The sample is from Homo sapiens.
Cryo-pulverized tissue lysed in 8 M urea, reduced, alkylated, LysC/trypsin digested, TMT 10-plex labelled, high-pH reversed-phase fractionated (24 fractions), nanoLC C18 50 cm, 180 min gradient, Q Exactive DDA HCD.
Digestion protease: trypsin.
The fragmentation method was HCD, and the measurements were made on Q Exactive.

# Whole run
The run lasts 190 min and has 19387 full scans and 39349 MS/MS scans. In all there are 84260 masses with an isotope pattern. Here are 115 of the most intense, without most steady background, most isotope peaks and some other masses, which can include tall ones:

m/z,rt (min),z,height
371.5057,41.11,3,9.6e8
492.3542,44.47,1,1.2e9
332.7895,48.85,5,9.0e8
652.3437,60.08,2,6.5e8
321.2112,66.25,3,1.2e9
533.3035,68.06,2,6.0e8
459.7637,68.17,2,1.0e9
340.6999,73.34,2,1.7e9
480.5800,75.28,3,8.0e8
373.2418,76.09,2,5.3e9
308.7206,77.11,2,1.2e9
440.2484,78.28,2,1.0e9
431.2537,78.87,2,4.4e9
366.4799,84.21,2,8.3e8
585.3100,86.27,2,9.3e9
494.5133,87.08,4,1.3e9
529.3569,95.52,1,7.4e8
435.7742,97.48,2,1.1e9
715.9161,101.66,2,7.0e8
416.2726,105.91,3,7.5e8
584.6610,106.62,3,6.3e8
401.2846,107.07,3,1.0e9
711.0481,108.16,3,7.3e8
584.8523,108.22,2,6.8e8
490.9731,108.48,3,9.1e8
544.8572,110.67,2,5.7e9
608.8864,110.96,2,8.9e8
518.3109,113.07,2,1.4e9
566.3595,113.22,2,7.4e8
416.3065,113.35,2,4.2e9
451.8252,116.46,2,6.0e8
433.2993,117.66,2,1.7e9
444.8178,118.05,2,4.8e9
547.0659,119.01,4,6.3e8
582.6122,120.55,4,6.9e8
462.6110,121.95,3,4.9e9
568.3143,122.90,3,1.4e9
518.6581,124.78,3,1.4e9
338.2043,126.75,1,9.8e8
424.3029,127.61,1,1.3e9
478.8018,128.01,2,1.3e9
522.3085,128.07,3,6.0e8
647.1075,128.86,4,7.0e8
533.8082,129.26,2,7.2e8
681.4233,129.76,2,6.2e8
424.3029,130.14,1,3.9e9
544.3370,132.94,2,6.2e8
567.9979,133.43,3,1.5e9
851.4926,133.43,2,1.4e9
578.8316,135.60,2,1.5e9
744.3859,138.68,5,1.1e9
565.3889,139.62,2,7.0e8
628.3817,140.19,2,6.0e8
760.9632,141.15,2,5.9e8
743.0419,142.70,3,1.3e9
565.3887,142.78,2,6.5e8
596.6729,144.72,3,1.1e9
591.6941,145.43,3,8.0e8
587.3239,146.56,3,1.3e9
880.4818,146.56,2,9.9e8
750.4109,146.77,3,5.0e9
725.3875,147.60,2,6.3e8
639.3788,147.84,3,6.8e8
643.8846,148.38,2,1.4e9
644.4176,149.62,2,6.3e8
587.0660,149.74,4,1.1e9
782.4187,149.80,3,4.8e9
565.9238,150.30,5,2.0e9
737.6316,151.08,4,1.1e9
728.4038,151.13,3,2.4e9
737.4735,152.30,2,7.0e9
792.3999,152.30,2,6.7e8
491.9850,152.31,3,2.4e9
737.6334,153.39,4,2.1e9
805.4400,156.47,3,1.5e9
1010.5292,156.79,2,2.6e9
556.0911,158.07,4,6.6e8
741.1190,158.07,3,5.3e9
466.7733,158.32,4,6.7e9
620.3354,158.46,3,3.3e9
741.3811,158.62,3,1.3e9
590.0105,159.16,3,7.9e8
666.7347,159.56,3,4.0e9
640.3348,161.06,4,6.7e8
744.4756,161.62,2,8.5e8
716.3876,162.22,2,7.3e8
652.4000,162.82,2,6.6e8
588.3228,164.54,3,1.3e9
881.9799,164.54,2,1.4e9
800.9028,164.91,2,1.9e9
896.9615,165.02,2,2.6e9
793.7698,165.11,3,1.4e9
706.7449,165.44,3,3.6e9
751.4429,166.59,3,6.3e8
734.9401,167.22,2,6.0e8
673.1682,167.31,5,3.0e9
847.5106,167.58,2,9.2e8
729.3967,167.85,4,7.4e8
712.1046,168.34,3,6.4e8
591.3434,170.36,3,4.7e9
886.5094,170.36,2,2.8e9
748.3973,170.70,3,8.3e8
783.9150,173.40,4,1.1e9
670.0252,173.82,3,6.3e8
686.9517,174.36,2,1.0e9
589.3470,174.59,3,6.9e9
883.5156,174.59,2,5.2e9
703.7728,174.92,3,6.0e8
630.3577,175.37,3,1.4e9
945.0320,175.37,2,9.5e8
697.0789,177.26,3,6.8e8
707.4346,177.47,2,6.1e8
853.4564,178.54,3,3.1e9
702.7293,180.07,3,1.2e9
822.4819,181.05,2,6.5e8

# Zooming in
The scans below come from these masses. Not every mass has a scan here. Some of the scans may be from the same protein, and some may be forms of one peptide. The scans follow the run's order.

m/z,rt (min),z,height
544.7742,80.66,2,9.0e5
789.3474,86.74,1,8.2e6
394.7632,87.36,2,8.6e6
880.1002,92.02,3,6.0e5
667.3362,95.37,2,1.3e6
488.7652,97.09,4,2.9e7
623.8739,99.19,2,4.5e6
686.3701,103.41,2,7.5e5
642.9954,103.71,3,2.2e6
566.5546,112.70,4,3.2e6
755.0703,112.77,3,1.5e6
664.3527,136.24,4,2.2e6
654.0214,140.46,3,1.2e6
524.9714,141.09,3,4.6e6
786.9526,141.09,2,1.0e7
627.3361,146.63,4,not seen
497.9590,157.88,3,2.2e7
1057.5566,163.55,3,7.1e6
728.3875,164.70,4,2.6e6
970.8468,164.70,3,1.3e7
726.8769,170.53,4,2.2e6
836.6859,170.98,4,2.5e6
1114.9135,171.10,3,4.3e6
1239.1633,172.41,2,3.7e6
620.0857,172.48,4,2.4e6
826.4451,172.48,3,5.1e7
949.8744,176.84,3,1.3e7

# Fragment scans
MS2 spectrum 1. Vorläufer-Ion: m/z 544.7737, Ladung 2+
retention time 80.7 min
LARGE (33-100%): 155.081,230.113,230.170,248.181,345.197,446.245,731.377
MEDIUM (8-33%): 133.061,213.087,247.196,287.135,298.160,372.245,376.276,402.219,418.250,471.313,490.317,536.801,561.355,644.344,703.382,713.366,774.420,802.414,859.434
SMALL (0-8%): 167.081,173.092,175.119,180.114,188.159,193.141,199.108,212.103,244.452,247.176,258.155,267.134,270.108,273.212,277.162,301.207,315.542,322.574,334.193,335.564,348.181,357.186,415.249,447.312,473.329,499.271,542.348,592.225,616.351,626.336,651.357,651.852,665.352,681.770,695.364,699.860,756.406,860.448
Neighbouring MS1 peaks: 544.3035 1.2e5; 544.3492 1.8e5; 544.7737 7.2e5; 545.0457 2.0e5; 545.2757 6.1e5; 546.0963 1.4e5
Ions assigned: 230.113: y2, 230.170: cleaved tag, 446.245: b2, 731.377: b5, 155.081: internal-GP, 345.197: b1, 713.366: b5-18, 213.087: y2-17, 859.434: b7, 287.135: y3, 703.382: a5, 418.250: a2, 802.414: b6, 774.420: a6, 644.344: b4, 133.061: y1, 626.336: b4-18, 616.351: a4, 270.108: y3-17, 212.103: y2-18, 199.108: internal-TP
Likeliest peptide: (tmt)-DTPTSAGPN
Certainty: very strong, 99%
Protein: PEST proteolytic signal-containing nuclear protein (PCNP, Q8WW12)

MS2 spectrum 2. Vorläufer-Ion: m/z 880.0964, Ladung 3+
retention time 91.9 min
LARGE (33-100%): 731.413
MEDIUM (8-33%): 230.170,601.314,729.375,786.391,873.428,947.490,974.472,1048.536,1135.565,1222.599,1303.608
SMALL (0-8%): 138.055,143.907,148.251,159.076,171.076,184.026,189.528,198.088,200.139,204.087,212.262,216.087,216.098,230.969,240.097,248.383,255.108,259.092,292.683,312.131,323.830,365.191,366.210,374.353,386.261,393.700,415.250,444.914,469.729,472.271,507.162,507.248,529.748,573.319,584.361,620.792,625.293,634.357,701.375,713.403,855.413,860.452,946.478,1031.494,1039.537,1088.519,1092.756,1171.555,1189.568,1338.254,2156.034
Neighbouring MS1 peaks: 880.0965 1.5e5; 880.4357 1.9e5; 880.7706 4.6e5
Ions assigned: 731.413: y4, 601.314: b4, 1222.599: y9, 729.375: b5, 873.428: b7, 947.490: y6, 786.391: b6, 1303.608: b12, 230.170: cleaved tag, 974.472: b8, 1048.536: y7, 1135.565: y8, 1031.494: b9, 1171.555: b11-18, 366.210: y4^2+, 1088.519: b10, 860.452: y5, 713.403: y4-18, 946.478: a8, 584.361: internal-EPK(tmt), 415.250: b2, 855.413: b7-18, 1189.568: b11, 701.375: a5, 573.319: a4, 472.271: b3, 634.357: y3, 259.092: y2-18, 198.088: internal-TN-18, 216.098: internal-TN, 159.076: internal-TG
Likeliest peptide: (tmt)-GQGEQGSTGGTNISSTSEPK(tmt)EE
Certainty: very strong, 99%
Protein: Extracellular matrix protein 1 (ECM1, Q16610)

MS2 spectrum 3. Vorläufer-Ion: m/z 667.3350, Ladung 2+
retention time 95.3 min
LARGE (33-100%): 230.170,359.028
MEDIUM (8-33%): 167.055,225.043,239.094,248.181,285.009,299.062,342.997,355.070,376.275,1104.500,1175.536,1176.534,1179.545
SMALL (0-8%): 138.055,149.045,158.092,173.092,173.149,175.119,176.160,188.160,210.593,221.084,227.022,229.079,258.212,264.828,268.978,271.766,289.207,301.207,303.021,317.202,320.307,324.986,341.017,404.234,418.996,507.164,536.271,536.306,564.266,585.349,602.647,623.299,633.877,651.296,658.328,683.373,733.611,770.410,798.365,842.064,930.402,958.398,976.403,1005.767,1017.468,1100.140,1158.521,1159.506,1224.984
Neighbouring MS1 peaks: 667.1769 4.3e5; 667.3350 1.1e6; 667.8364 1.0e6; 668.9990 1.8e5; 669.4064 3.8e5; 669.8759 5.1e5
Ions assigned: 230.170: cleaved tag, 376.275: y1, 317.202: b1, 651.296: b4, 798.365: b5, 564.266: b3, 536.306: y2, 1017.468: y6, 289.207: a1, 658.328: prec-18^2+, 536.271: a3, 404.234: b2, 958.398: b6, 623.299: a4, 770.410: y4, 683.373: y3, 930.402: a6
Likeliest peptide: (tmt)-SSC(cam)SFC(cam)K(tmt)
Certainty: very strong, 99%
Protein: RNA-binding protein 6 (RBM6, P78332)

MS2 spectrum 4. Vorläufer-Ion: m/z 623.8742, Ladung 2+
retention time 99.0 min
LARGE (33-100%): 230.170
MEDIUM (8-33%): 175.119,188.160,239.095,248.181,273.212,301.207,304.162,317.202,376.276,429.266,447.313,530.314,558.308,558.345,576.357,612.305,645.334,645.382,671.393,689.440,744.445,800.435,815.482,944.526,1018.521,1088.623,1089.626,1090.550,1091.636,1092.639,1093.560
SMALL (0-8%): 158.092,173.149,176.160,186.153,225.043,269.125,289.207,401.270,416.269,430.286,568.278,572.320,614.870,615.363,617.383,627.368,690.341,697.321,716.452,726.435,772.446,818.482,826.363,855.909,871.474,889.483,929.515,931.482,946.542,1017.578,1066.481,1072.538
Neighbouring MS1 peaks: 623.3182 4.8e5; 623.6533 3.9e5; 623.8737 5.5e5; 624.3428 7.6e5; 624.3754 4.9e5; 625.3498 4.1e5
Ions assigned: 230.170: cleaved tag, 376.276: y1, 447.313: y2, 558.308: b3, 800.435: b5, 301.207: b1, 429.266: b2, 273.212: a1, 576.357: y3, 530.314: a3, 689.440: y4, 558.345: y3-18, 671.393: b4, 946.542: y6, 615.363: prec-17^2+, 818.482: y5, 614.870: prec-18^2+, 871.474: b6, 430.286: y2-17, 772.446: a5, 929.515: y6-17, 401.270: a2
Likeliest peptide: (tmt)-AQELEAK(tmt)
Certainty: very strong, 99%
Protein: Surfeit locus protein 6 (SURF6, O75683)
Looks chimeric with: (tmt)-SLQSVAEER [z=2] - 175.119: y1, 304.162: y2, 645.382: b4, 690.341: y6, 744.445: b5, 815.482: b6, 931.482: y8, 944.526: b7

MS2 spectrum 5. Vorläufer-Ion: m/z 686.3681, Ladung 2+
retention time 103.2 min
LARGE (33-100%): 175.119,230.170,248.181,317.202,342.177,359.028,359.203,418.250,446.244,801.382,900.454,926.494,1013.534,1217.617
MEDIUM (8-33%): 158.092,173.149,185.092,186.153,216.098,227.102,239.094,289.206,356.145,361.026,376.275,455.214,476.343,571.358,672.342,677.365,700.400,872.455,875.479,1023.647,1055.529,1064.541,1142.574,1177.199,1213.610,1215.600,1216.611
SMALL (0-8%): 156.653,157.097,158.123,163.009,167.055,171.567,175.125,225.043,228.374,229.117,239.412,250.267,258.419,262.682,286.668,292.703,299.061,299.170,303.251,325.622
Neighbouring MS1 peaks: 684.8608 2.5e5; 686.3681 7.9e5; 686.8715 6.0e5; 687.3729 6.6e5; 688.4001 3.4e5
Ions assigned: 801.382: b5, 230.170: cleaved tag, 446.244: b2, 900.454: b6, 175.119: y1, 926.494: y8, 342.177: y3-17, 359.203: y3, 317.202: b1, 418.250: a2, 1013.534: b7, 700.400: y6, 455.214: internal-PEEV, 356.145: internal-EPE, 672.342: b4, 571.358: y5, 677.365: prec-18^2+, 227.102: internal-EP, 872.455: a6, 1055.529: y9, 185.092: internal-PS, 289.206: a1, 158.092: y1-17, 229.117: internal-EV, 157.097: internal-PS-28
Likeliest peptide: (tmt)-SEPEEVIPSR
Certainty: very strong, 99%
Protein: Tyrosine--tRNA ligase, cytoplasmic (YARS1, P54577)

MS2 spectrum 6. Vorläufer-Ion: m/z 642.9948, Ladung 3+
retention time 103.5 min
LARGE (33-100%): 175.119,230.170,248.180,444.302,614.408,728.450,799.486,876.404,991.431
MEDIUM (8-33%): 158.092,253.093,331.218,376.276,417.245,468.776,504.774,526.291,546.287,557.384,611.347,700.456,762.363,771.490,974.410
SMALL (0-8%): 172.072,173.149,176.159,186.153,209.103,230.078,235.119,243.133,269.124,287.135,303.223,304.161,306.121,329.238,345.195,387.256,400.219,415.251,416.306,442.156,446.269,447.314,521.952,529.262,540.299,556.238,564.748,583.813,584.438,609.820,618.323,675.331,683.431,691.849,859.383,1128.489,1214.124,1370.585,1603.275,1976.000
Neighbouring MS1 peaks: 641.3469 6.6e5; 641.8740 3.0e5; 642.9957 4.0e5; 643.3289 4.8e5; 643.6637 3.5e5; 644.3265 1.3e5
Ions assigned: 728.450: b5, 799.486: b6, 991.431: y8, 230.170: cleaved tag, 444.302: b2, 175.119: y1, 614.408: b4, 876.404: y7, 331.218: b1, 557.384: b3, 700.456: a5, 253.093: internal-HD, 771.490: a6, 417.245: y3, 974.410: y8-17, 762.363: y6, 158.092: y1-17, 546.287: y4, 468.776: b7^2+, 526.291: b8^2+, 675.331: y5, 564.748: y9^2+, 1128.489: y9, 416.306: a2, 859.383: y7-17, 209.103: internal-AH, 529.262: y4-17, 243.133: internal-EL, 287.135: y2-17, 1370.585: y12, 304.161: y2, 172.072: internal-GN, 556.238: y9-17^2+, 230.078: internal-DN, 400.219: y3-17, 303.223: a1
Likeliest peptide: (tmt)-TILGNAHDNSEELER
Certainty: very strong, 99%
Protein: Serine/threonine-protein phosphatase 6 regulatory ankyrin repeat subunit B (ANKRD44, Q8N8A2)

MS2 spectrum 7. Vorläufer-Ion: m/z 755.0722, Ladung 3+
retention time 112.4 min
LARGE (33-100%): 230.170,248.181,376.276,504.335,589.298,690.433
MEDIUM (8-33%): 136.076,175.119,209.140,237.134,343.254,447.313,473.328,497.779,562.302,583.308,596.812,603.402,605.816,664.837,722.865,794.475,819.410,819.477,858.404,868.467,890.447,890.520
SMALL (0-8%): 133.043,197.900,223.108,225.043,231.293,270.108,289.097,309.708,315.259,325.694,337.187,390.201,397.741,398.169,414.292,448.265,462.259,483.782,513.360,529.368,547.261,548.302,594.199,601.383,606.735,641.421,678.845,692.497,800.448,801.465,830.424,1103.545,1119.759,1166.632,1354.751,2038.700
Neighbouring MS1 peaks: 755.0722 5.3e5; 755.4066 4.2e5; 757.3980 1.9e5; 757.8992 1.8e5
Ions assigned: 504.335: y3, 230.170: cleaved tag, 376.276: y1, 690.433: y5, 605.816: b9^2+, 562.302: b8^2+, 890.447: y15-18^2+, 497.779: b7^2+, 596.812: b9-18^2+, 447.313: y2, 603.402: y4, 136.076: Y immonium, 819.477: y6, 722.865: b11^2+, 794.475: b5, 890.520: y7, 462.259: b6^2+, 801.465: y6-18, 397.741: b5^2+
Likeliest peptide: (tmt)-HVSIQEAESYAESVGAK(tmt)
Certainty: very strong, 99%
Protein: Ras-related protein Rab-21 (RAB21, Q9UL25)

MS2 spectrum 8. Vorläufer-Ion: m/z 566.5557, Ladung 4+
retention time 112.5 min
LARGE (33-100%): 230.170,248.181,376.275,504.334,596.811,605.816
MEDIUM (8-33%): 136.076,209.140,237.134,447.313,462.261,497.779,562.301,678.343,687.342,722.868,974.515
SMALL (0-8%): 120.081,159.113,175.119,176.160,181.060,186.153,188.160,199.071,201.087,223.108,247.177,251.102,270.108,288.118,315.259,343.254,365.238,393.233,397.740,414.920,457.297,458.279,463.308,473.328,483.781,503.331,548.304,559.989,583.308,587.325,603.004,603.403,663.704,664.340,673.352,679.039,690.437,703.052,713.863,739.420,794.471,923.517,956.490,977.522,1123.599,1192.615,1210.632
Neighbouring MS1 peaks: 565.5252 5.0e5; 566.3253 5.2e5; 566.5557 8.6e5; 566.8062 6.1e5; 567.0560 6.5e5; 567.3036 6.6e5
The same neutral mass as scan 7, in a different charge state and at about the same time. Recurring here: that scan's b8^2+, b9^2+, b11^2+, y1, y2, y3, y4 and y5.
Ions assigned: 504.334: y3, 230.170: cleaved tag, 376.275: y1, 605.816: b9^2+, 596.811: b9-18^2+, 136.076: Y immonium, 447.313: y2, 562.301: b8^2+, 497.779: b7^2+, 722.868: b11^2+, 678.343: b10-18^2+, 462.261: b6^2+, 687.342: b10^2+, 977.522: b7-17, 397.740: b5^2+, 270.108: internal-AES-18, 603.403: y4, 201.087: internal-EA, 1192.615: b9-18, 713.863: b11-18^2+, 1123.599: b8, 1210.632: b9, 923.517: b6, 794.471: b5, 288.118: internal-AES, 251.102: internal-SY, 223.108: internal-SY-28, 690.437: y5
Likeliest peptide: (tmt)-HVSIQEAESYAESVGAK(tmt)
Certainty: very strong, 99%
Protein: Ras-related protein Rab-21 (RAB21, Q9UL25)

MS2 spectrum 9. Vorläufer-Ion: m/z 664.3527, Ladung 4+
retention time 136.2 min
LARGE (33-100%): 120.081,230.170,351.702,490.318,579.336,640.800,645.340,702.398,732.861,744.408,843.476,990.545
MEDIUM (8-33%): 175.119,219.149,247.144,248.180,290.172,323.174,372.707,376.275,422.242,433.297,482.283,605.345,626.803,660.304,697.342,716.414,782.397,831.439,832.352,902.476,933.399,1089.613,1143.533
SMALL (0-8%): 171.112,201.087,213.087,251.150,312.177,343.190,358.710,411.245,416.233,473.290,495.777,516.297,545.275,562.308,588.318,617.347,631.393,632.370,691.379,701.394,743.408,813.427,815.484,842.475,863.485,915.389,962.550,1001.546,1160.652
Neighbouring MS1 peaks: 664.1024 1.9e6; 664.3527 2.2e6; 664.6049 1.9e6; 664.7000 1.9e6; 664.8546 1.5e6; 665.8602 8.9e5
Ions assigned: 579.336: y5, 230.170: cleaved tag, 640.800: b10^2+, 732.861: b12^2+, 1143.533: b9, 697.342: b11^2+, 832.352: b6, 175.119: y1, 482.283: y4, 782.397: b13^2+, 290.172: y5^2+, 933.399: b7, 660.304: b4, 312.177: y2, 863.485: y8, 915.389: b7-18, 411.245: y3, 562.308: y5-17, 416.233: b2, 631.393: internal-PLHIAV, 545.275: b3
Likeliest peptide: (tmt)-ADEDGDTPLHIAVVQGNLPAVHR at M+1
Certainty: very strong, 98%
Protein: B-cell lymphoma 3 protein (BCL3, P20749)

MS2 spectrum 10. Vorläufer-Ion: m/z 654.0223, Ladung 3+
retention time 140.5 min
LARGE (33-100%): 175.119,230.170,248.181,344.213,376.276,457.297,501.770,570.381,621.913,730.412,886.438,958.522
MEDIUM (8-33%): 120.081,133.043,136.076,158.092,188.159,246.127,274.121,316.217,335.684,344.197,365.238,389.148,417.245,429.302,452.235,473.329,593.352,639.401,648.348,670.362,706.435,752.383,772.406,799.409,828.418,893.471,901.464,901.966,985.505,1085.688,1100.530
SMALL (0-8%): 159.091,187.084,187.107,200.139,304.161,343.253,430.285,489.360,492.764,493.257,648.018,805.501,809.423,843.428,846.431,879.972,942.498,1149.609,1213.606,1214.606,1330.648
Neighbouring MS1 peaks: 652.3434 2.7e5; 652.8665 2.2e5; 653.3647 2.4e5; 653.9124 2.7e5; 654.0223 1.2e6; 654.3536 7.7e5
Ions assigned: 501.770: y8^2+, 230.170: cleaved tag, 175.119: y1, 457.297: b2, 570.381: b3, 958.522: b6, 344.213: b1, 730.412: b4, 886.438: y7-17, 133.043: C(cam) immonium, 429.302: a2, 344.197: y5^2+, 1100.530: y9-17, 389.148: internal-C(cam)LD, 985.505: y8-17, 648.348: prec-17^3+, 158.092: y1-17, 799.409: y6-17, 670.362: y5-17, 417.245: y3, 893.471: b13^2+, 274.121: internal-LC(cam), 246.127: internal-LC(cam)-28, 316.217: a1, 335.684: y5-17^2+, 752.383: y12^2+, 452.235: y7^2+, 772.406: b11^2+, 187.107: internal-VS, 1214.606: y10-17 isotope, 493.257: y8-17^2+, 648.018: prec-18^3+, 304.161: y2, 492.764: y8-18^2+, 1213.606: y10-17
Likeliest peptide: (tmt)-NLLC(cam)LDVSENRLER
Certainty: very strong, 99%
Protein: Leucine-rich repeat-containing protein 1 (LRRC1, Q9BTT6)

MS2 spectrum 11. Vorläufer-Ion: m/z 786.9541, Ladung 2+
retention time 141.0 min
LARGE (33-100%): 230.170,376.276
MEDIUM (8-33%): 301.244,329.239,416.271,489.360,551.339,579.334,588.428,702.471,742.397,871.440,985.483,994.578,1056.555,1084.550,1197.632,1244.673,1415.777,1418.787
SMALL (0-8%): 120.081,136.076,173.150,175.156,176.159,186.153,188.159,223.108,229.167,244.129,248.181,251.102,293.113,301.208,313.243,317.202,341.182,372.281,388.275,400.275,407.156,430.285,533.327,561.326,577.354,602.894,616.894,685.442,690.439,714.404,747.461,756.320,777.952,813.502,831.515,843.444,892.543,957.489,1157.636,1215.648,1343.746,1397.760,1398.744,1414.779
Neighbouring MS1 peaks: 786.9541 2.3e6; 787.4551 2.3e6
Ions assigned: 230.170: cleaved tag, 376.276: y1, 985.483: b6, 329.239: b1, 301.244: a1, 489.360: y2, 416.271: b2, 1084.550: b7, 871.440: b5, 579.334: b3, 742.397: b4, 1244.673: y8, 702.471: y4, 551.339: a3, 994.578: y6, 1197.632: b8, 588.428: y3, 1056.555: a7, 831.515: y5, 1157.636: y7, 136.076: Y immonium, 714.404: a4, 957.489: a6, 407.156: internal-YEN, 843.444: a5, 561.326: b3-18, 777.952: prec-18^2+, 813.502: y5-18, 388.275: a2, 223.108: internal-SY-28, 293.113: internal-YE, 685.442: y4-17, 251.102: internal-SY
Likeliest peptide: (tmt)-VSYYENVIK(tmt)
Certainty: very strong, 99%
Protein: Tyrosine--tRNA ligase, cytoplasmic (YARS1, P54577)

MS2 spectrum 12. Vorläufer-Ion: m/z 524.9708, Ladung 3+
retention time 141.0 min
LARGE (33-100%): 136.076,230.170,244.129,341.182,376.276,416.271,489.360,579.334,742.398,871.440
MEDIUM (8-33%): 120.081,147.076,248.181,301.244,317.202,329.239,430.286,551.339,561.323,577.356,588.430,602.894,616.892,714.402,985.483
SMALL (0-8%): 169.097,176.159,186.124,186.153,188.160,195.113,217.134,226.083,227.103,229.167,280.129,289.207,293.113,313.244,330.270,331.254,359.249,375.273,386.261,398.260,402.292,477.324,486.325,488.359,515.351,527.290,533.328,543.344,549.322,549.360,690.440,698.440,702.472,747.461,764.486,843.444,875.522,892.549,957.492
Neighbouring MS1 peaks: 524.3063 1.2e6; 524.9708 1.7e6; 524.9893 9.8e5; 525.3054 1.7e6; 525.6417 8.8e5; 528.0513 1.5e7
The same neutral mass as scan 11, at another charge and at about the same time. The peaks in common include that scan's b3, b4, b5, b6, y1, y2, y3 and y4.
Ions assigned: 376.276: y1, 230.170: cleaved tag, 489.360: y2, 579.334: b3, 136.076: Y immonium, 416.271: b2, 742.398: b4, 871.440: b5, 985.483: b6, 551.339: a3, 329.239: b1, 561.323: b3-18, 714.402: a4, 301.244: a1, 588.430: y3, 843.444: a5, 702.472: y4, 957.492: a6, 398.260: b2-18, 293.113: internal-YE, 359.249: y1-17
Likeliest peptide: (tmt)-VSYYENVIK(tmt)
Certainty: very strong, 99%
Protein: Tyrosine--tRNA ligase, cytoplasmic (YARS1, P54577)

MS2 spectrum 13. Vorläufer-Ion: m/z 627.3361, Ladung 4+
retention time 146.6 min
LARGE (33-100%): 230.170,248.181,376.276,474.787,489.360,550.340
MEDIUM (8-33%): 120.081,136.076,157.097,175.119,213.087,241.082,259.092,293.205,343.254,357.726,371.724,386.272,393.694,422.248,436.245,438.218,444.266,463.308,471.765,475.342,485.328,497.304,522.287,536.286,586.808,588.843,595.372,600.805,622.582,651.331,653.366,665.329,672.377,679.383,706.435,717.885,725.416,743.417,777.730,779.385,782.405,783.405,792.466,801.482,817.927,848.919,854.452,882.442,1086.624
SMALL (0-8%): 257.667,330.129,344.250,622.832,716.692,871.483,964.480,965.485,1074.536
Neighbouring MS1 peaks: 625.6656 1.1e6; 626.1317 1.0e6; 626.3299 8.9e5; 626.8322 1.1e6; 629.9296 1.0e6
Ions assigned: 230.170: cleaved tag, 376.276: y1, 550.340: y3, 474.787: y6^2+, 436.245: b5^2+, 665.329: b9^2+, 600.805: b8^2+, 536.286: b7^2+, 497.304: b2-17, 717.885: y10^2+, 371.724: b4^2+, 679.383: y4, 779.385: b11^2+, 463.308: y2, 471.765: b6^2+, 653.366: y9^2+, 854.452: b5-17, 725.416: b4-17, 588.843: y8^2+, 241.082: internal-EE-18, 817.927: y12^2+, 848.919: b12-17^2+, 792.466: y5, 782.405: y11^2+, 259.092: internal-EE, 386.272: b1, 622.582: prec-18^4+, 882.442: y13^2+, 330.129: internal-EEA, 871.483: b5, 257.667: b2^2+, 622.832: prec-17^4+
Likeliest peptide: (tmt)-RQVEEAEEEIDRLESSK(tmt) at M+1
Certainty: very strong, 99%
Protein: Cingulin-like protein 1 (CGNL1, Q0VF96)

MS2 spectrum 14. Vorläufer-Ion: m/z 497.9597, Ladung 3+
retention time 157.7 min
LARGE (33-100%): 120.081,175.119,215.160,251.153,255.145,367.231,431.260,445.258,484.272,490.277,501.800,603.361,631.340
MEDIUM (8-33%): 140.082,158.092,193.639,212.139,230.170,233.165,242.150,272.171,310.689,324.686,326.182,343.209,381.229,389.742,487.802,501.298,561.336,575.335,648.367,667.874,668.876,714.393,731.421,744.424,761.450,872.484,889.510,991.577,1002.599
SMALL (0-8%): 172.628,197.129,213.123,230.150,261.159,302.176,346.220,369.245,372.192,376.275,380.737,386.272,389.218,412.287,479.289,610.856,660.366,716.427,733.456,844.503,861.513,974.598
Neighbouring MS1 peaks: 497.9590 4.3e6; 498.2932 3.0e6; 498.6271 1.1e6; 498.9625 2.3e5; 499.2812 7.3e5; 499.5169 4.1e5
Ions assigned: 251.153: b2^2+, 255.145: y2-17, 490.277: y4, 445.258: b5^2+, 484.272: b2-17, 120.081: F immonium, 631.340: b3-17, 603.361: y5, 175.119: y1, 501.800: b6^2+, 343.209: y3, 272.171: y2, 714.393: y6-17, 731.421: y6, 744.424: b4-17, 575.335: b7^2+, 158.092: y1-17, 889.510: b5, 326.182: y3-17, 324.686: b3^2+, 381.229: b4^2+, 193.639: b1^2+, 872.484: b5-17, 761.450: b4, 501.298: b2, 991.577: y8, 242.150: b2-18^2+, 230.170: cleaved tag, 1002.599: b6, 233.165: internal-FL-28, 648.367: b3, 974.598: a6, 610.856: b8^2+, 389.218: internal-FLQ, 261.159: internal-FL, 844.503: y7, 733.456: a4, 861.513: a5, 386.272: b1
Likeliest peptide: (tmt)-RDFLQLFAPR
Certainty: very strong, 99%
Protein: Transforming growth factor beta-1-induced transcript 1 protein (TGFB1I1, O43294)

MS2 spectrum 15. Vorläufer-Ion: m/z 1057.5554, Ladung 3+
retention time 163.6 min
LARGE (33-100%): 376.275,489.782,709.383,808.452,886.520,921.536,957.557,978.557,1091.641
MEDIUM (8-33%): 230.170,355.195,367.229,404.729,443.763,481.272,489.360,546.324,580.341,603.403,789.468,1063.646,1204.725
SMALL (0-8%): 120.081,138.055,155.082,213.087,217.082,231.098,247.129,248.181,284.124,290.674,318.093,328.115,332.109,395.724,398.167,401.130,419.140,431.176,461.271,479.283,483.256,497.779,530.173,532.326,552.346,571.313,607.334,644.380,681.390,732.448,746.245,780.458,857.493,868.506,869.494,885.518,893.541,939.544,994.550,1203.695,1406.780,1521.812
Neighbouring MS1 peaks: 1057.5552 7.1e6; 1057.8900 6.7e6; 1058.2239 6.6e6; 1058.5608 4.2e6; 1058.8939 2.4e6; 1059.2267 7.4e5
Ions assigned: 886.520: y6, 957.557: y7, 978.557: b7, 489.782: b7^2+, 709.383: b4, 808.452: b5, 1091.641: b8, 376.275: y1, 921.536: b6, 230.170: cleaved tag, 404.729: b5^2+, 603.403: y3, 1204.725: b9, 355.195: b4^2+, 789.468: y5, 580.341: b3, 443.763: y6^2+, 489.360: y2, 481.272: b2, 367.229: b1, 546.324: b8^2+, 1063.646: a8, 732.448: y4, 780.458: a5, 552.346: a3, 1203.695: y9, 217.082: internal-DT, 120.081: F immonium, 461.271: b6^2+, 419.140: internal-SDDT, 1521.812: b12, 231.098: internal-TE, 284.124: internal-PGE, 398.167: internal-PGEN, 479.283: y7^2+, 431.176: internal-LSDD, 318.093: internal-SDD, 869.494: y6-17, 868.506: y6-18, 1406.780: b11, 213.087: internal-TE-18, 155.082: internal-PG, 290.674: b3^2+, 893.541: a6, 332.109: internal-DDT, 939.544: y7-18, 681.390: a4, 395.724: b5-18^2+
Likeliest peptide: (tmt)-HNVEVLGILSDDTETDFVAPGENLK(tmt)
Certainty: very strong, 99%
Protein: Eukaryotic peptide chain release factor GTP-binding subunit ERF3B (GSPT2, Q8IYD1)

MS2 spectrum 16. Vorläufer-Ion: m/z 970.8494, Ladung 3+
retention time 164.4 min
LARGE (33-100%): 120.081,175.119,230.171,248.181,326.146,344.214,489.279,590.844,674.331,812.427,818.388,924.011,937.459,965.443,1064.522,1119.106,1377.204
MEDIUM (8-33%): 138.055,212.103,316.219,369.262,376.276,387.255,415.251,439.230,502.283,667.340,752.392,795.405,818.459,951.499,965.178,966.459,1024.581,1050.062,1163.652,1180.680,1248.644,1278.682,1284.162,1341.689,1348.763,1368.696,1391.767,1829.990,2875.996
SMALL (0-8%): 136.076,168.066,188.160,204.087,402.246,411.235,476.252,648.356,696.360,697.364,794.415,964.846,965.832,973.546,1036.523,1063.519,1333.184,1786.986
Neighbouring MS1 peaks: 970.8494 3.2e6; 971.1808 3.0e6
Ions assigned: 812.427: y8, 590.844: y11^2+, 674.331: b5, 1064.522: b9, 230.171: cleaved tag, 1119.106: y21^2+, 818.388: b7, 489.279: y5, 344.214: b1, 924.011: y17^2+, 326.146: internal-PNN, 175.119: y1, 120.081: F immonium, 965.178: prec-17^3+, 667.340: internal-PNNILD, 415.251: b2, 1829.990: y17-17, 951.499: y9-17, 212.103: internal-PN, 1391.767: y13-17, 1248.644: y24^2+, 316.219: a1, 1050.062: b18^2+, 387.255: a2, 1278.682: y12-17, 795.405: y8-17, 502.283: b3, 439.230: internal-PNNI, 1180.680: y11, 1284.162: y25^2+, 1163.652: y11-17, 369.262: internal-IVR, 818.459: y15^2+, 697.364: y7-18, 964.846: prec-18^3+, 648.356: y12^2+, 794.415: y8-18, 973.546: y18^2+, 476.252: y9-17^2+, 1036.523: a9, 402.246: y4
Likeliest peptide: (tmt)-NASGDSGFVPNNILDIVRPPESGLGR
Certainty: very strong, 99%
Protein: Epidermal growth factor receptor kinase substrate 8 (EPS8, Q12929)

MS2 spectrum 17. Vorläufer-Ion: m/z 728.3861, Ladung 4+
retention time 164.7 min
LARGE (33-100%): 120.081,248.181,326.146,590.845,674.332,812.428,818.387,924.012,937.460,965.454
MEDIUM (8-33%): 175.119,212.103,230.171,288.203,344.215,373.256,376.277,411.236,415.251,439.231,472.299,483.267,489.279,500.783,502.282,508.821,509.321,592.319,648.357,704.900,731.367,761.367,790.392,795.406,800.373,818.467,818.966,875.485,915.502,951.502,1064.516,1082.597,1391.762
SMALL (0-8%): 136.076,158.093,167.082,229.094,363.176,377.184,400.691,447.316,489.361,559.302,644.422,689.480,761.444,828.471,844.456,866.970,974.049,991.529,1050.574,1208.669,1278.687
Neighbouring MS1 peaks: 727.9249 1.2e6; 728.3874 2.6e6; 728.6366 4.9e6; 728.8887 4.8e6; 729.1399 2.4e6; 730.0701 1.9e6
The same neutral mass as scan 16, at another charge and at about the same time. The peaks in common include scan 16's b9, y1, y5, y8, y11^2+, y12^2+, y15^2+ and y17^2+.
Ions assigned: 818.387: b7, 924.012: y17^2+, 120.081: F immonium, 965.454: b8, 590.845: y11^2+, 812.428: y8, 674.332: b5, 937.460: a8, 326.146: internal-PNN, 230.171: cleaved tag, 212.103: internal-PN, 704.900: y13^2+, 175.119: y1, 818.966: y15^2+ isotope, 502.282: b3, 761.367: b6, 415.251: b2, 875.485: y16^2+, 439.231: internal-PNNI, 489.279: y5, 648.357: y12^2+, 1064.516: b9, 818.467: y15^2+, 344.215: b1, 800.373: b7-18, 951.502: y9-17, 1391.762: y13-17, 790.392: a7, 795.406: y8-17, 915.502: y17-17^2+, 559.302: b4, 1278.687: y12-17, 866.970: y16-17^2+, 761.444: y14^2+, 158.093: y1-17, 229.094: internal-NN, 1050.574: y10-17
Likeliest peptide: (tmt)-NASGDSGFVPNNILDIVRPPESGLGR
Certainty: very strong, 99%
Protein: Epidermal growth factor receptor kinase substrate 8 (EPS8, Q12929)

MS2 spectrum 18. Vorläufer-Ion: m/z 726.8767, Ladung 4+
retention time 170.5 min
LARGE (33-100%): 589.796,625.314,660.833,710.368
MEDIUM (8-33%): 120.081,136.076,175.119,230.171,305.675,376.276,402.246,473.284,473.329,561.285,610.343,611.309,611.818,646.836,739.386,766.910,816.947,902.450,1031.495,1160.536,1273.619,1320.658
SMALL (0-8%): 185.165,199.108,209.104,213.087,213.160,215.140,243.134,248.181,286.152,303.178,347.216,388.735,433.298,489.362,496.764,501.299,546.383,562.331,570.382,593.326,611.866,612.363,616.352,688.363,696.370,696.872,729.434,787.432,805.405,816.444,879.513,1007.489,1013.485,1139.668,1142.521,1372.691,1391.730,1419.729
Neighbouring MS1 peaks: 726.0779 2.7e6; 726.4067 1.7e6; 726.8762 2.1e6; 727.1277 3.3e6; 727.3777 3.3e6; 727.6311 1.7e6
Ions assigned: 660.833: b11^2+, 710.368: b12^2+, 625.314: b10^2+, 589.796: b9^2+, 766.910: b13^2+, 610.343: y5, 1160.536: y9, 473.284: y4, 1273.619: y10, 1031.495: y8, 902.450: y7, 230.171: cleaved tag, 561.285: b8^2+, 739.386: y6, 136.076: Y immonium, 175.119: y1, 402.246: y3, 120.081: F immonium, 816.947: b14^2+ isotope, 1320.658: b11, 305.675: y5^2+, 816.444: b14^2+, 185.165: internal-VL-28, 303.178: y2, 1372.691: y11, 209.104: internal-HA, 213.160: internal-VL, 243.134: internal-LE, 787.432: b5-17, 496.764: b7^2+, 1419.729: b12, 1142.521: y9-18, 688.363: b4-17, 215.140: internal-LE-28, 1013.485: y8-18, 286.152: y2-17, 1391.730: a12, 501.299: b2
Likeliest peptide: (tmt)-RDGFVMGEGAAVLVLEEYEHAVQR
Certainty: very strong, 99%
Protein: 3-oxoacyl-[acyl-carrier-protein] synthase, mitochondrial (OXSM, Q9NWU1)

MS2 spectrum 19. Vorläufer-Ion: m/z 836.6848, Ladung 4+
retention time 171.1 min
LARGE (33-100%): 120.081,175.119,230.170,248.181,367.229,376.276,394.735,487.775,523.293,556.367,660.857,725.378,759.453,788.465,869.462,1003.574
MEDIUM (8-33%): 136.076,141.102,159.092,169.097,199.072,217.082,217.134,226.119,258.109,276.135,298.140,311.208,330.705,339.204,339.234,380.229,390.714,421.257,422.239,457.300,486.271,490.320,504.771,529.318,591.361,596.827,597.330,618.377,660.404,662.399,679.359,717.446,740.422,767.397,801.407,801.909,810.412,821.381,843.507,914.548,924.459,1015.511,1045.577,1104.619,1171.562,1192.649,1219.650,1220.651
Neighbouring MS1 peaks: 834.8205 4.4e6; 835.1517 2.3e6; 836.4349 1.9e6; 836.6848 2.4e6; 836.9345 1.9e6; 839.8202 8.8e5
Ions assigned: 367.229: b1, 1003.574: y9, 523.293: b7^2+, 759.453: y7, 230.170: cleaved tag, 394.735: b5^2+, 120.081: F immonium, 725.378: b10^2+, 487.775: b6^2+, 788.465: b5, 175.119: y1, 660.857: b9^2+, 1045.577: b7, 1104.619: y10, 810.412: b12-18^2+, 1220.651: y11 isotope, 1219.650: y11, 597.330: b8^2+ isotope, 596.827: b8^2+, 380.229: y7^2+, 159.092: W immonium, 660.404: b4, 662.399: y6, 422.239: internal-PPVQ, 276.135: internal-FQ, 679.359: internal-PPVQWA, 591.361: y5, 1192.649: b8, 258.109: internal-QE, 421.257: y3, 217.082: internal-ES, 486.271: internal-PAGIF, 226.119: internal-PAG, 199.072: internal-ES-18, 141.102: internal-PA-28, 169.097: internal-PA, 339.234: a1, 339.204: internal-PAGI, 330.705: b4^2+
Likeliest peptide: (tmt)-HPPVQWAFQETSVESAVDTPFPAGIFVR at M+2
Certainty: very strong, 99%
Protein: Retinoic acid receptor responder protein 2 (RARRES2, Q99969)

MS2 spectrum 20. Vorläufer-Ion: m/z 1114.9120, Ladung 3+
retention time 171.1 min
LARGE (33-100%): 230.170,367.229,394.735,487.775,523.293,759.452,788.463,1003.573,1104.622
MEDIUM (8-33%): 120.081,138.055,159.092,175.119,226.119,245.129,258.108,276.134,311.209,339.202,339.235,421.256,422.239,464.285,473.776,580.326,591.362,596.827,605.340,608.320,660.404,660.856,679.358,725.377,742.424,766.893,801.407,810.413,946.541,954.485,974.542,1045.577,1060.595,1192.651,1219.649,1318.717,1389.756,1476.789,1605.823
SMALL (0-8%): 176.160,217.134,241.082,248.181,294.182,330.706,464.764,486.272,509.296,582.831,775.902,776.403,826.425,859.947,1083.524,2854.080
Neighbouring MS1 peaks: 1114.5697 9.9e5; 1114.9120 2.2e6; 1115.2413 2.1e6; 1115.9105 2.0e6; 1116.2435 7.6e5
Ions assigned: 367.229: b1, 523.293: b7^2+, 1003.573: y9, 1104.622: y10, 394.735: b5^2+, 759.452: y7, 788.463: b5, 230.170: cleaved tag, 487.775: b6^2+, 1219.649: y11, 1045.577: b7, 1318.717: y12, 725.377: b10^2+, 422.239: internal-PPVQ, 974.542: b6, 660.404: b4, 1192.651: b8, 660.856: b9^2+, 175.119: y1, 596.827: b8^2+, 339.235: a1, 679.358: internal-PPVQWA, 1476.789: y14, 120.081: F immonium, 608.320: internal-PPVQW, 276.134: internal-FQ, 421.256: y3, 1605.823: y15, 810.413: b12-18^2+, 258.108: internal-QE, 766.893: b11-18^2+, 591.362: y5, 159.092: W immonium, 742.424: y7-17, 226.119: internal-PAG, 1389.756: y13, 946.541: a6, 339.202: internal-PAGI, 245.129: internal-PF, 464.285: b2, 486.272: internal-PAGIF, 859.947: b13-18^2+, 217.134: internal-PF-28, 776.403: b11^2+ isotope, 775.902: b11^2+, 294.182: internal-PPV, 330.706: b4^2+
Likeliest peptide: (tmt)-HPPVQWAFQETSVESAVDTPFPAGIFVR at M+1
Certainty: very strong, 99%
Protein: Retinoic acid receptor responder protein 2 (RARRES2, Q99969)

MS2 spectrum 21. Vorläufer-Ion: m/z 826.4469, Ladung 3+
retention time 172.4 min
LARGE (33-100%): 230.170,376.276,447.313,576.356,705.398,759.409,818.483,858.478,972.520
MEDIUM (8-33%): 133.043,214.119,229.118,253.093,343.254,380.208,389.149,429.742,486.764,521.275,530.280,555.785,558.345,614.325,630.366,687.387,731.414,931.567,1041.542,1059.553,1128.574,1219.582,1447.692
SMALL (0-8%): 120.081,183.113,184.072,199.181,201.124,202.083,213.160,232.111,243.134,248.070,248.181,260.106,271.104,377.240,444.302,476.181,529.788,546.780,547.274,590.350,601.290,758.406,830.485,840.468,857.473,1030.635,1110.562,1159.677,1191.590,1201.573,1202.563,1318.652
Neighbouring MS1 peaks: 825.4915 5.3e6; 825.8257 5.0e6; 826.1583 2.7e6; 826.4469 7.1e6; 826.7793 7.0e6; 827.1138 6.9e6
Ions assigned: 759.409: b5, 858.478: b6, 447.313: y2, 705.398: y4, 376.276: y1, 576.356: y3, 818.483: y5, 230.170: cleaved tag, 972.520: b7, 1059.553: b8, 931.567: y6, 630.366: b4, 229.118: internal-EV, 1447.692: b11, 1219.582: b9, 1041.542: b8-18, 343.254: b1, 389.149: internal-C(cam)VE, 687.387: y4-18, 731.414: a5, 558.345: y3-18, 214.119: internal-VN, 133.043: C(cam) immonium, 1159.677: y8, 444.302: b2, 232.111: internal-C(cam)V-28, 1030.635: y7, 260.106: internal-C(cam)V, 830.485: a6, 1202.563: b9-17, 243.134: internal-LE, 248.070: internal-SC(cam), 202.083: internal-NS, 1201.573: b9-18, 201.124: internal-EV-28, 1191.590: a9, 1318.652: b10, 476.181: internal-SC(cam)VE, 840.468: b6-18, 213.160: internal-VL, 184.072: internal-NS-18
Likeliest peptide: (tmt)-LTGEEVNSC(cam)VEVLLEEAK(tmt)
Certainty: very strong, 99%
Protein: Cysteine--tRNA ligase, cytoplasmic (CARS1, P49589)

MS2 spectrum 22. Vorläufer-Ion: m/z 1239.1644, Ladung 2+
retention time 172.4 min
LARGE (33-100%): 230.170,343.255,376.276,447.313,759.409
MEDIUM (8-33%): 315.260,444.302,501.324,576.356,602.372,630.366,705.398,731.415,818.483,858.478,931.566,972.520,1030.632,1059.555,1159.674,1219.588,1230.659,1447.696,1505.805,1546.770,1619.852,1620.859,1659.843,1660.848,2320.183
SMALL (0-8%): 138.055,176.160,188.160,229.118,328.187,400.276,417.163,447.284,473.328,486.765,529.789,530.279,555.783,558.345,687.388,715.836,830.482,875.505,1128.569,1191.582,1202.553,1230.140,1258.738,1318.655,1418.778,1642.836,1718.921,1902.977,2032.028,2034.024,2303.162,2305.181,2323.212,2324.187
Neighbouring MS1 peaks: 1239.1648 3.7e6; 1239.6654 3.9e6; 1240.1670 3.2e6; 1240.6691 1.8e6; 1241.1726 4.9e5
Same neutral mass as scan 21, at another charge and at about the same time. Recurring here: scan 21's y1, y2, y3, y4, y5, y6, y7 and y8.
Ions assigned: 230.170: cleaved tag, 759.409: b5, 447.313: y2, 376.276: y1, 343.255: b1, 576.356: y3, 818.483: y5, 630.366: b4, 705.398: y4, 444.302: b2, 931.566: y6, 972.520: b7, 315.260: a1, 1447.696: b11, 858.478: b6, 731.415: a5, 1546.770: b12, 1030.632: y7, 1159.674: y8, 602.372: a4, 1230.659: prec-17^2+, 1620.859: y12 isotope, 501.324: b3, 1219.588: b9, 1660.848: b13 isotope, 1059.555: b8, 1619.852: y12, 1505.805: y11, 1659.843: b13, 1318.655: b10, 830.482: a6, 1718.921: y13, 1191.582: a9, 558.345: y3-18, 473.328: a3, 1258.738: y9, 229.118: internal-EV, 1418.778: y10, 2034.024: y16, 1202.553: b9-17, 687.388: y4-18, 328.187: internal-VEV, 417.163: internal-TGEE
Likeliest peptide: (tmt)-LTGEEVNSC(cam)VEVLLEEAK(tmt)
Certainty: very strong, 99%
Protein: Cysteine--tRNA ligase, cytoplasmic (CARS1, P49589)

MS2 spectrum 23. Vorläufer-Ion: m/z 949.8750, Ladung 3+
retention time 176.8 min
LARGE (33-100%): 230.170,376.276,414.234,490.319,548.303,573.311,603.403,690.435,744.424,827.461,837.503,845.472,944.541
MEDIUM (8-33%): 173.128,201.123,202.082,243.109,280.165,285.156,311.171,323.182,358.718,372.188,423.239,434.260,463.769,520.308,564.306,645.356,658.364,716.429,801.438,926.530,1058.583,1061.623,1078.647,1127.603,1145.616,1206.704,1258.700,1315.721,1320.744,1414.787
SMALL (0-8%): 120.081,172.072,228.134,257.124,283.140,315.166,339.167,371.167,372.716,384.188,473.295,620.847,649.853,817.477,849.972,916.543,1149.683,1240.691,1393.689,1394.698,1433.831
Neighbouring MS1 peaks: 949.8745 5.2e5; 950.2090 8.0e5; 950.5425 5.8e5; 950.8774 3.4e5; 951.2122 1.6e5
Ions assigned: 548.303: b3, 744.424: b5, 690.435: y4, 837.503: y5, 490.319: y2, 230.170: cleaved tag, 845.472: b6, 376.276: y1, 414.234: internal-VTVN, 603.403: y3, 827.461: b6-18, 944.541: b7, 1058.583: b8, 1315.721: b11, 926.530: b7-18, 716.429: a5, 645.356: b4, 1145.616: b9, 1320.744: y10, 1206.704: y9, 1127.603: b9-18, 1078.647: y7, 434.260: b2, 1414.787: b12, 1258.700: b10, 285.156: internal-LNG, 311.171: internal-NPV, 202.082: internal-NS, 520.308: a3, 173.128: internal-VT-28, 372.188: internal-NSLG, 201.123: internal-VT, 243.109: internal-NGA, 1061.623: y7-17, 315.166: internal-TVN, 473.295: y2-17, 1149.683: y8, 120.081: F immonium, 1433.831: y11, 228.134: internal-LN, 916.543: a7, 257.124: internal-GAQ, 371.167: internal-NGAQ, 172.072: internal-NG, 1240.691: b10-18, 817.477: a6
Likeliest peptide: (tmt)-GFNPVTVNSLGVLNGAQLFSLNK(tmt)
Certainty: very strong, 99%
Protein: Epidermal growth factor receptor kinase substrate 8 (EPS8, Q12929)

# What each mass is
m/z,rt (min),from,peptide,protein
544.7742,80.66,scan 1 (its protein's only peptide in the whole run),(tmt)-DTPTSAGPN,PCNP (rests on one peptide)
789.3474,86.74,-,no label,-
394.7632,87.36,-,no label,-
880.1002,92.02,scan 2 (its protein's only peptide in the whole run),(tmt)-GQGEQGSTGGTNISSTSEPK(tmt)EE,ECM1 (rests on one peptide)
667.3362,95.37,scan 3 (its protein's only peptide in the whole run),(tmt)-SSC(cam)SFC(cam)K(tmt),RBM6 (rests on one peptide)
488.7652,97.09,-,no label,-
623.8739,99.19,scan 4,(tmt)-AQELEAK(tmt),SURF6
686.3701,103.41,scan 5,(tmt)-SEPEEVIPSR,YARS1
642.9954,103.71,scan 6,(tmt)-TILGNAHDNSEELER,ANKRD44
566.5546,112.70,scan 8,(tmt)-HVSIQEAESYAESVGAK(tmt),RAB21
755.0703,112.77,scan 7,(tmt)-HVSIQEAESYAESVGAK(tmt),RAB21
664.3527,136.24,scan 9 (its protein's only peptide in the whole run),(tmt)-ADEDGDTPLHIAVVQGNLPAVHR at M+1,BCL3 (rests on one peptide)
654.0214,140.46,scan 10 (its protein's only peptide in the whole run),(tmt)-NLLC(cam)LDVSENRLER,LRRC1 (rests on one peptide)
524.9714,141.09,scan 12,(tmt)-VSYYENVIK(tmt),YARS1
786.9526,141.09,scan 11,(tmt)-VSYYENVIK(tmt),YARS1
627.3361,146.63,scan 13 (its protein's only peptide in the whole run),(tmt)-RQVEEAEEEIDRLESSK(tmt) at M+1,CGNL1 (rests on one peptide)
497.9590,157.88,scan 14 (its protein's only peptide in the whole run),(tmt)-RDFLQLFAPR,TGFB1I1 (rests on one peptide)
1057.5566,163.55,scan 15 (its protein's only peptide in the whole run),(tmt)-HNVEVLGILSDDTETDFVAPGENLK(tmt),GSPT2 (rests on one peptide)
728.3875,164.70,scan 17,(tmt)-NASGDSGFVPNNILDIVRPPESGLGR,EPS8
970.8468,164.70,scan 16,(tmt)-NASGDSGFVPNNILDIVRPPESGLGR,EPS8
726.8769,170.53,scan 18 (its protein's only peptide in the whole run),(tmt)-RDGFVMGEGAAVLVLEEYEHAVQR,OXSM (rests on one peptide)
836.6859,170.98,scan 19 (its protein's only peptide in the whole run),(tmt)-HPPVQWAFQETSVESAVDTPFPAGIFVR at M+2,RARRES2 (rests on one peptide)
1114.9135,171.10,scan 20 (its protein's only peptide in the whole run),(tmt)-HPPVQWAFQETSVESAVDTPFPAGIFVR at M+1,RARRES2 (rests on one peptide)
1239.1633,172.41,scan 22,(tmt)-LTGEEVNSC(cam)VEVLLEEAK(tmt),CARS1
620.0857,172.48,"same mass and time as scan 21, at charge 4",(tmt)-LTGEEVNSC(cam)VEVLLEEAK(tmt),CARS1
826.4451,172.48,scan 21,(tmt)-LTGEEVNSC(cam)VEVLLEEAK(tmt),CARS1
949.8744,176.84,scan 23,(tmt)-GFNPVTVNSLGVLNGAQLFSLNK(tmt),EPS8

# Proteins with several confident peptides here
- Scans 5, 11 and 12: 2 peptides of Tyrosine--tRNA ligase, cytoplasmic (YARS1, P54577). These scans cover residues 94-102 and 358-367 of its 528 residues.
- Scans 16, 17 and 23: 2 peptides of Epidermal growth factor receptor kinase substrate 8 (EPS8, Q12929). These scans cover residues 572-597 and 738-760 of its 822 residues.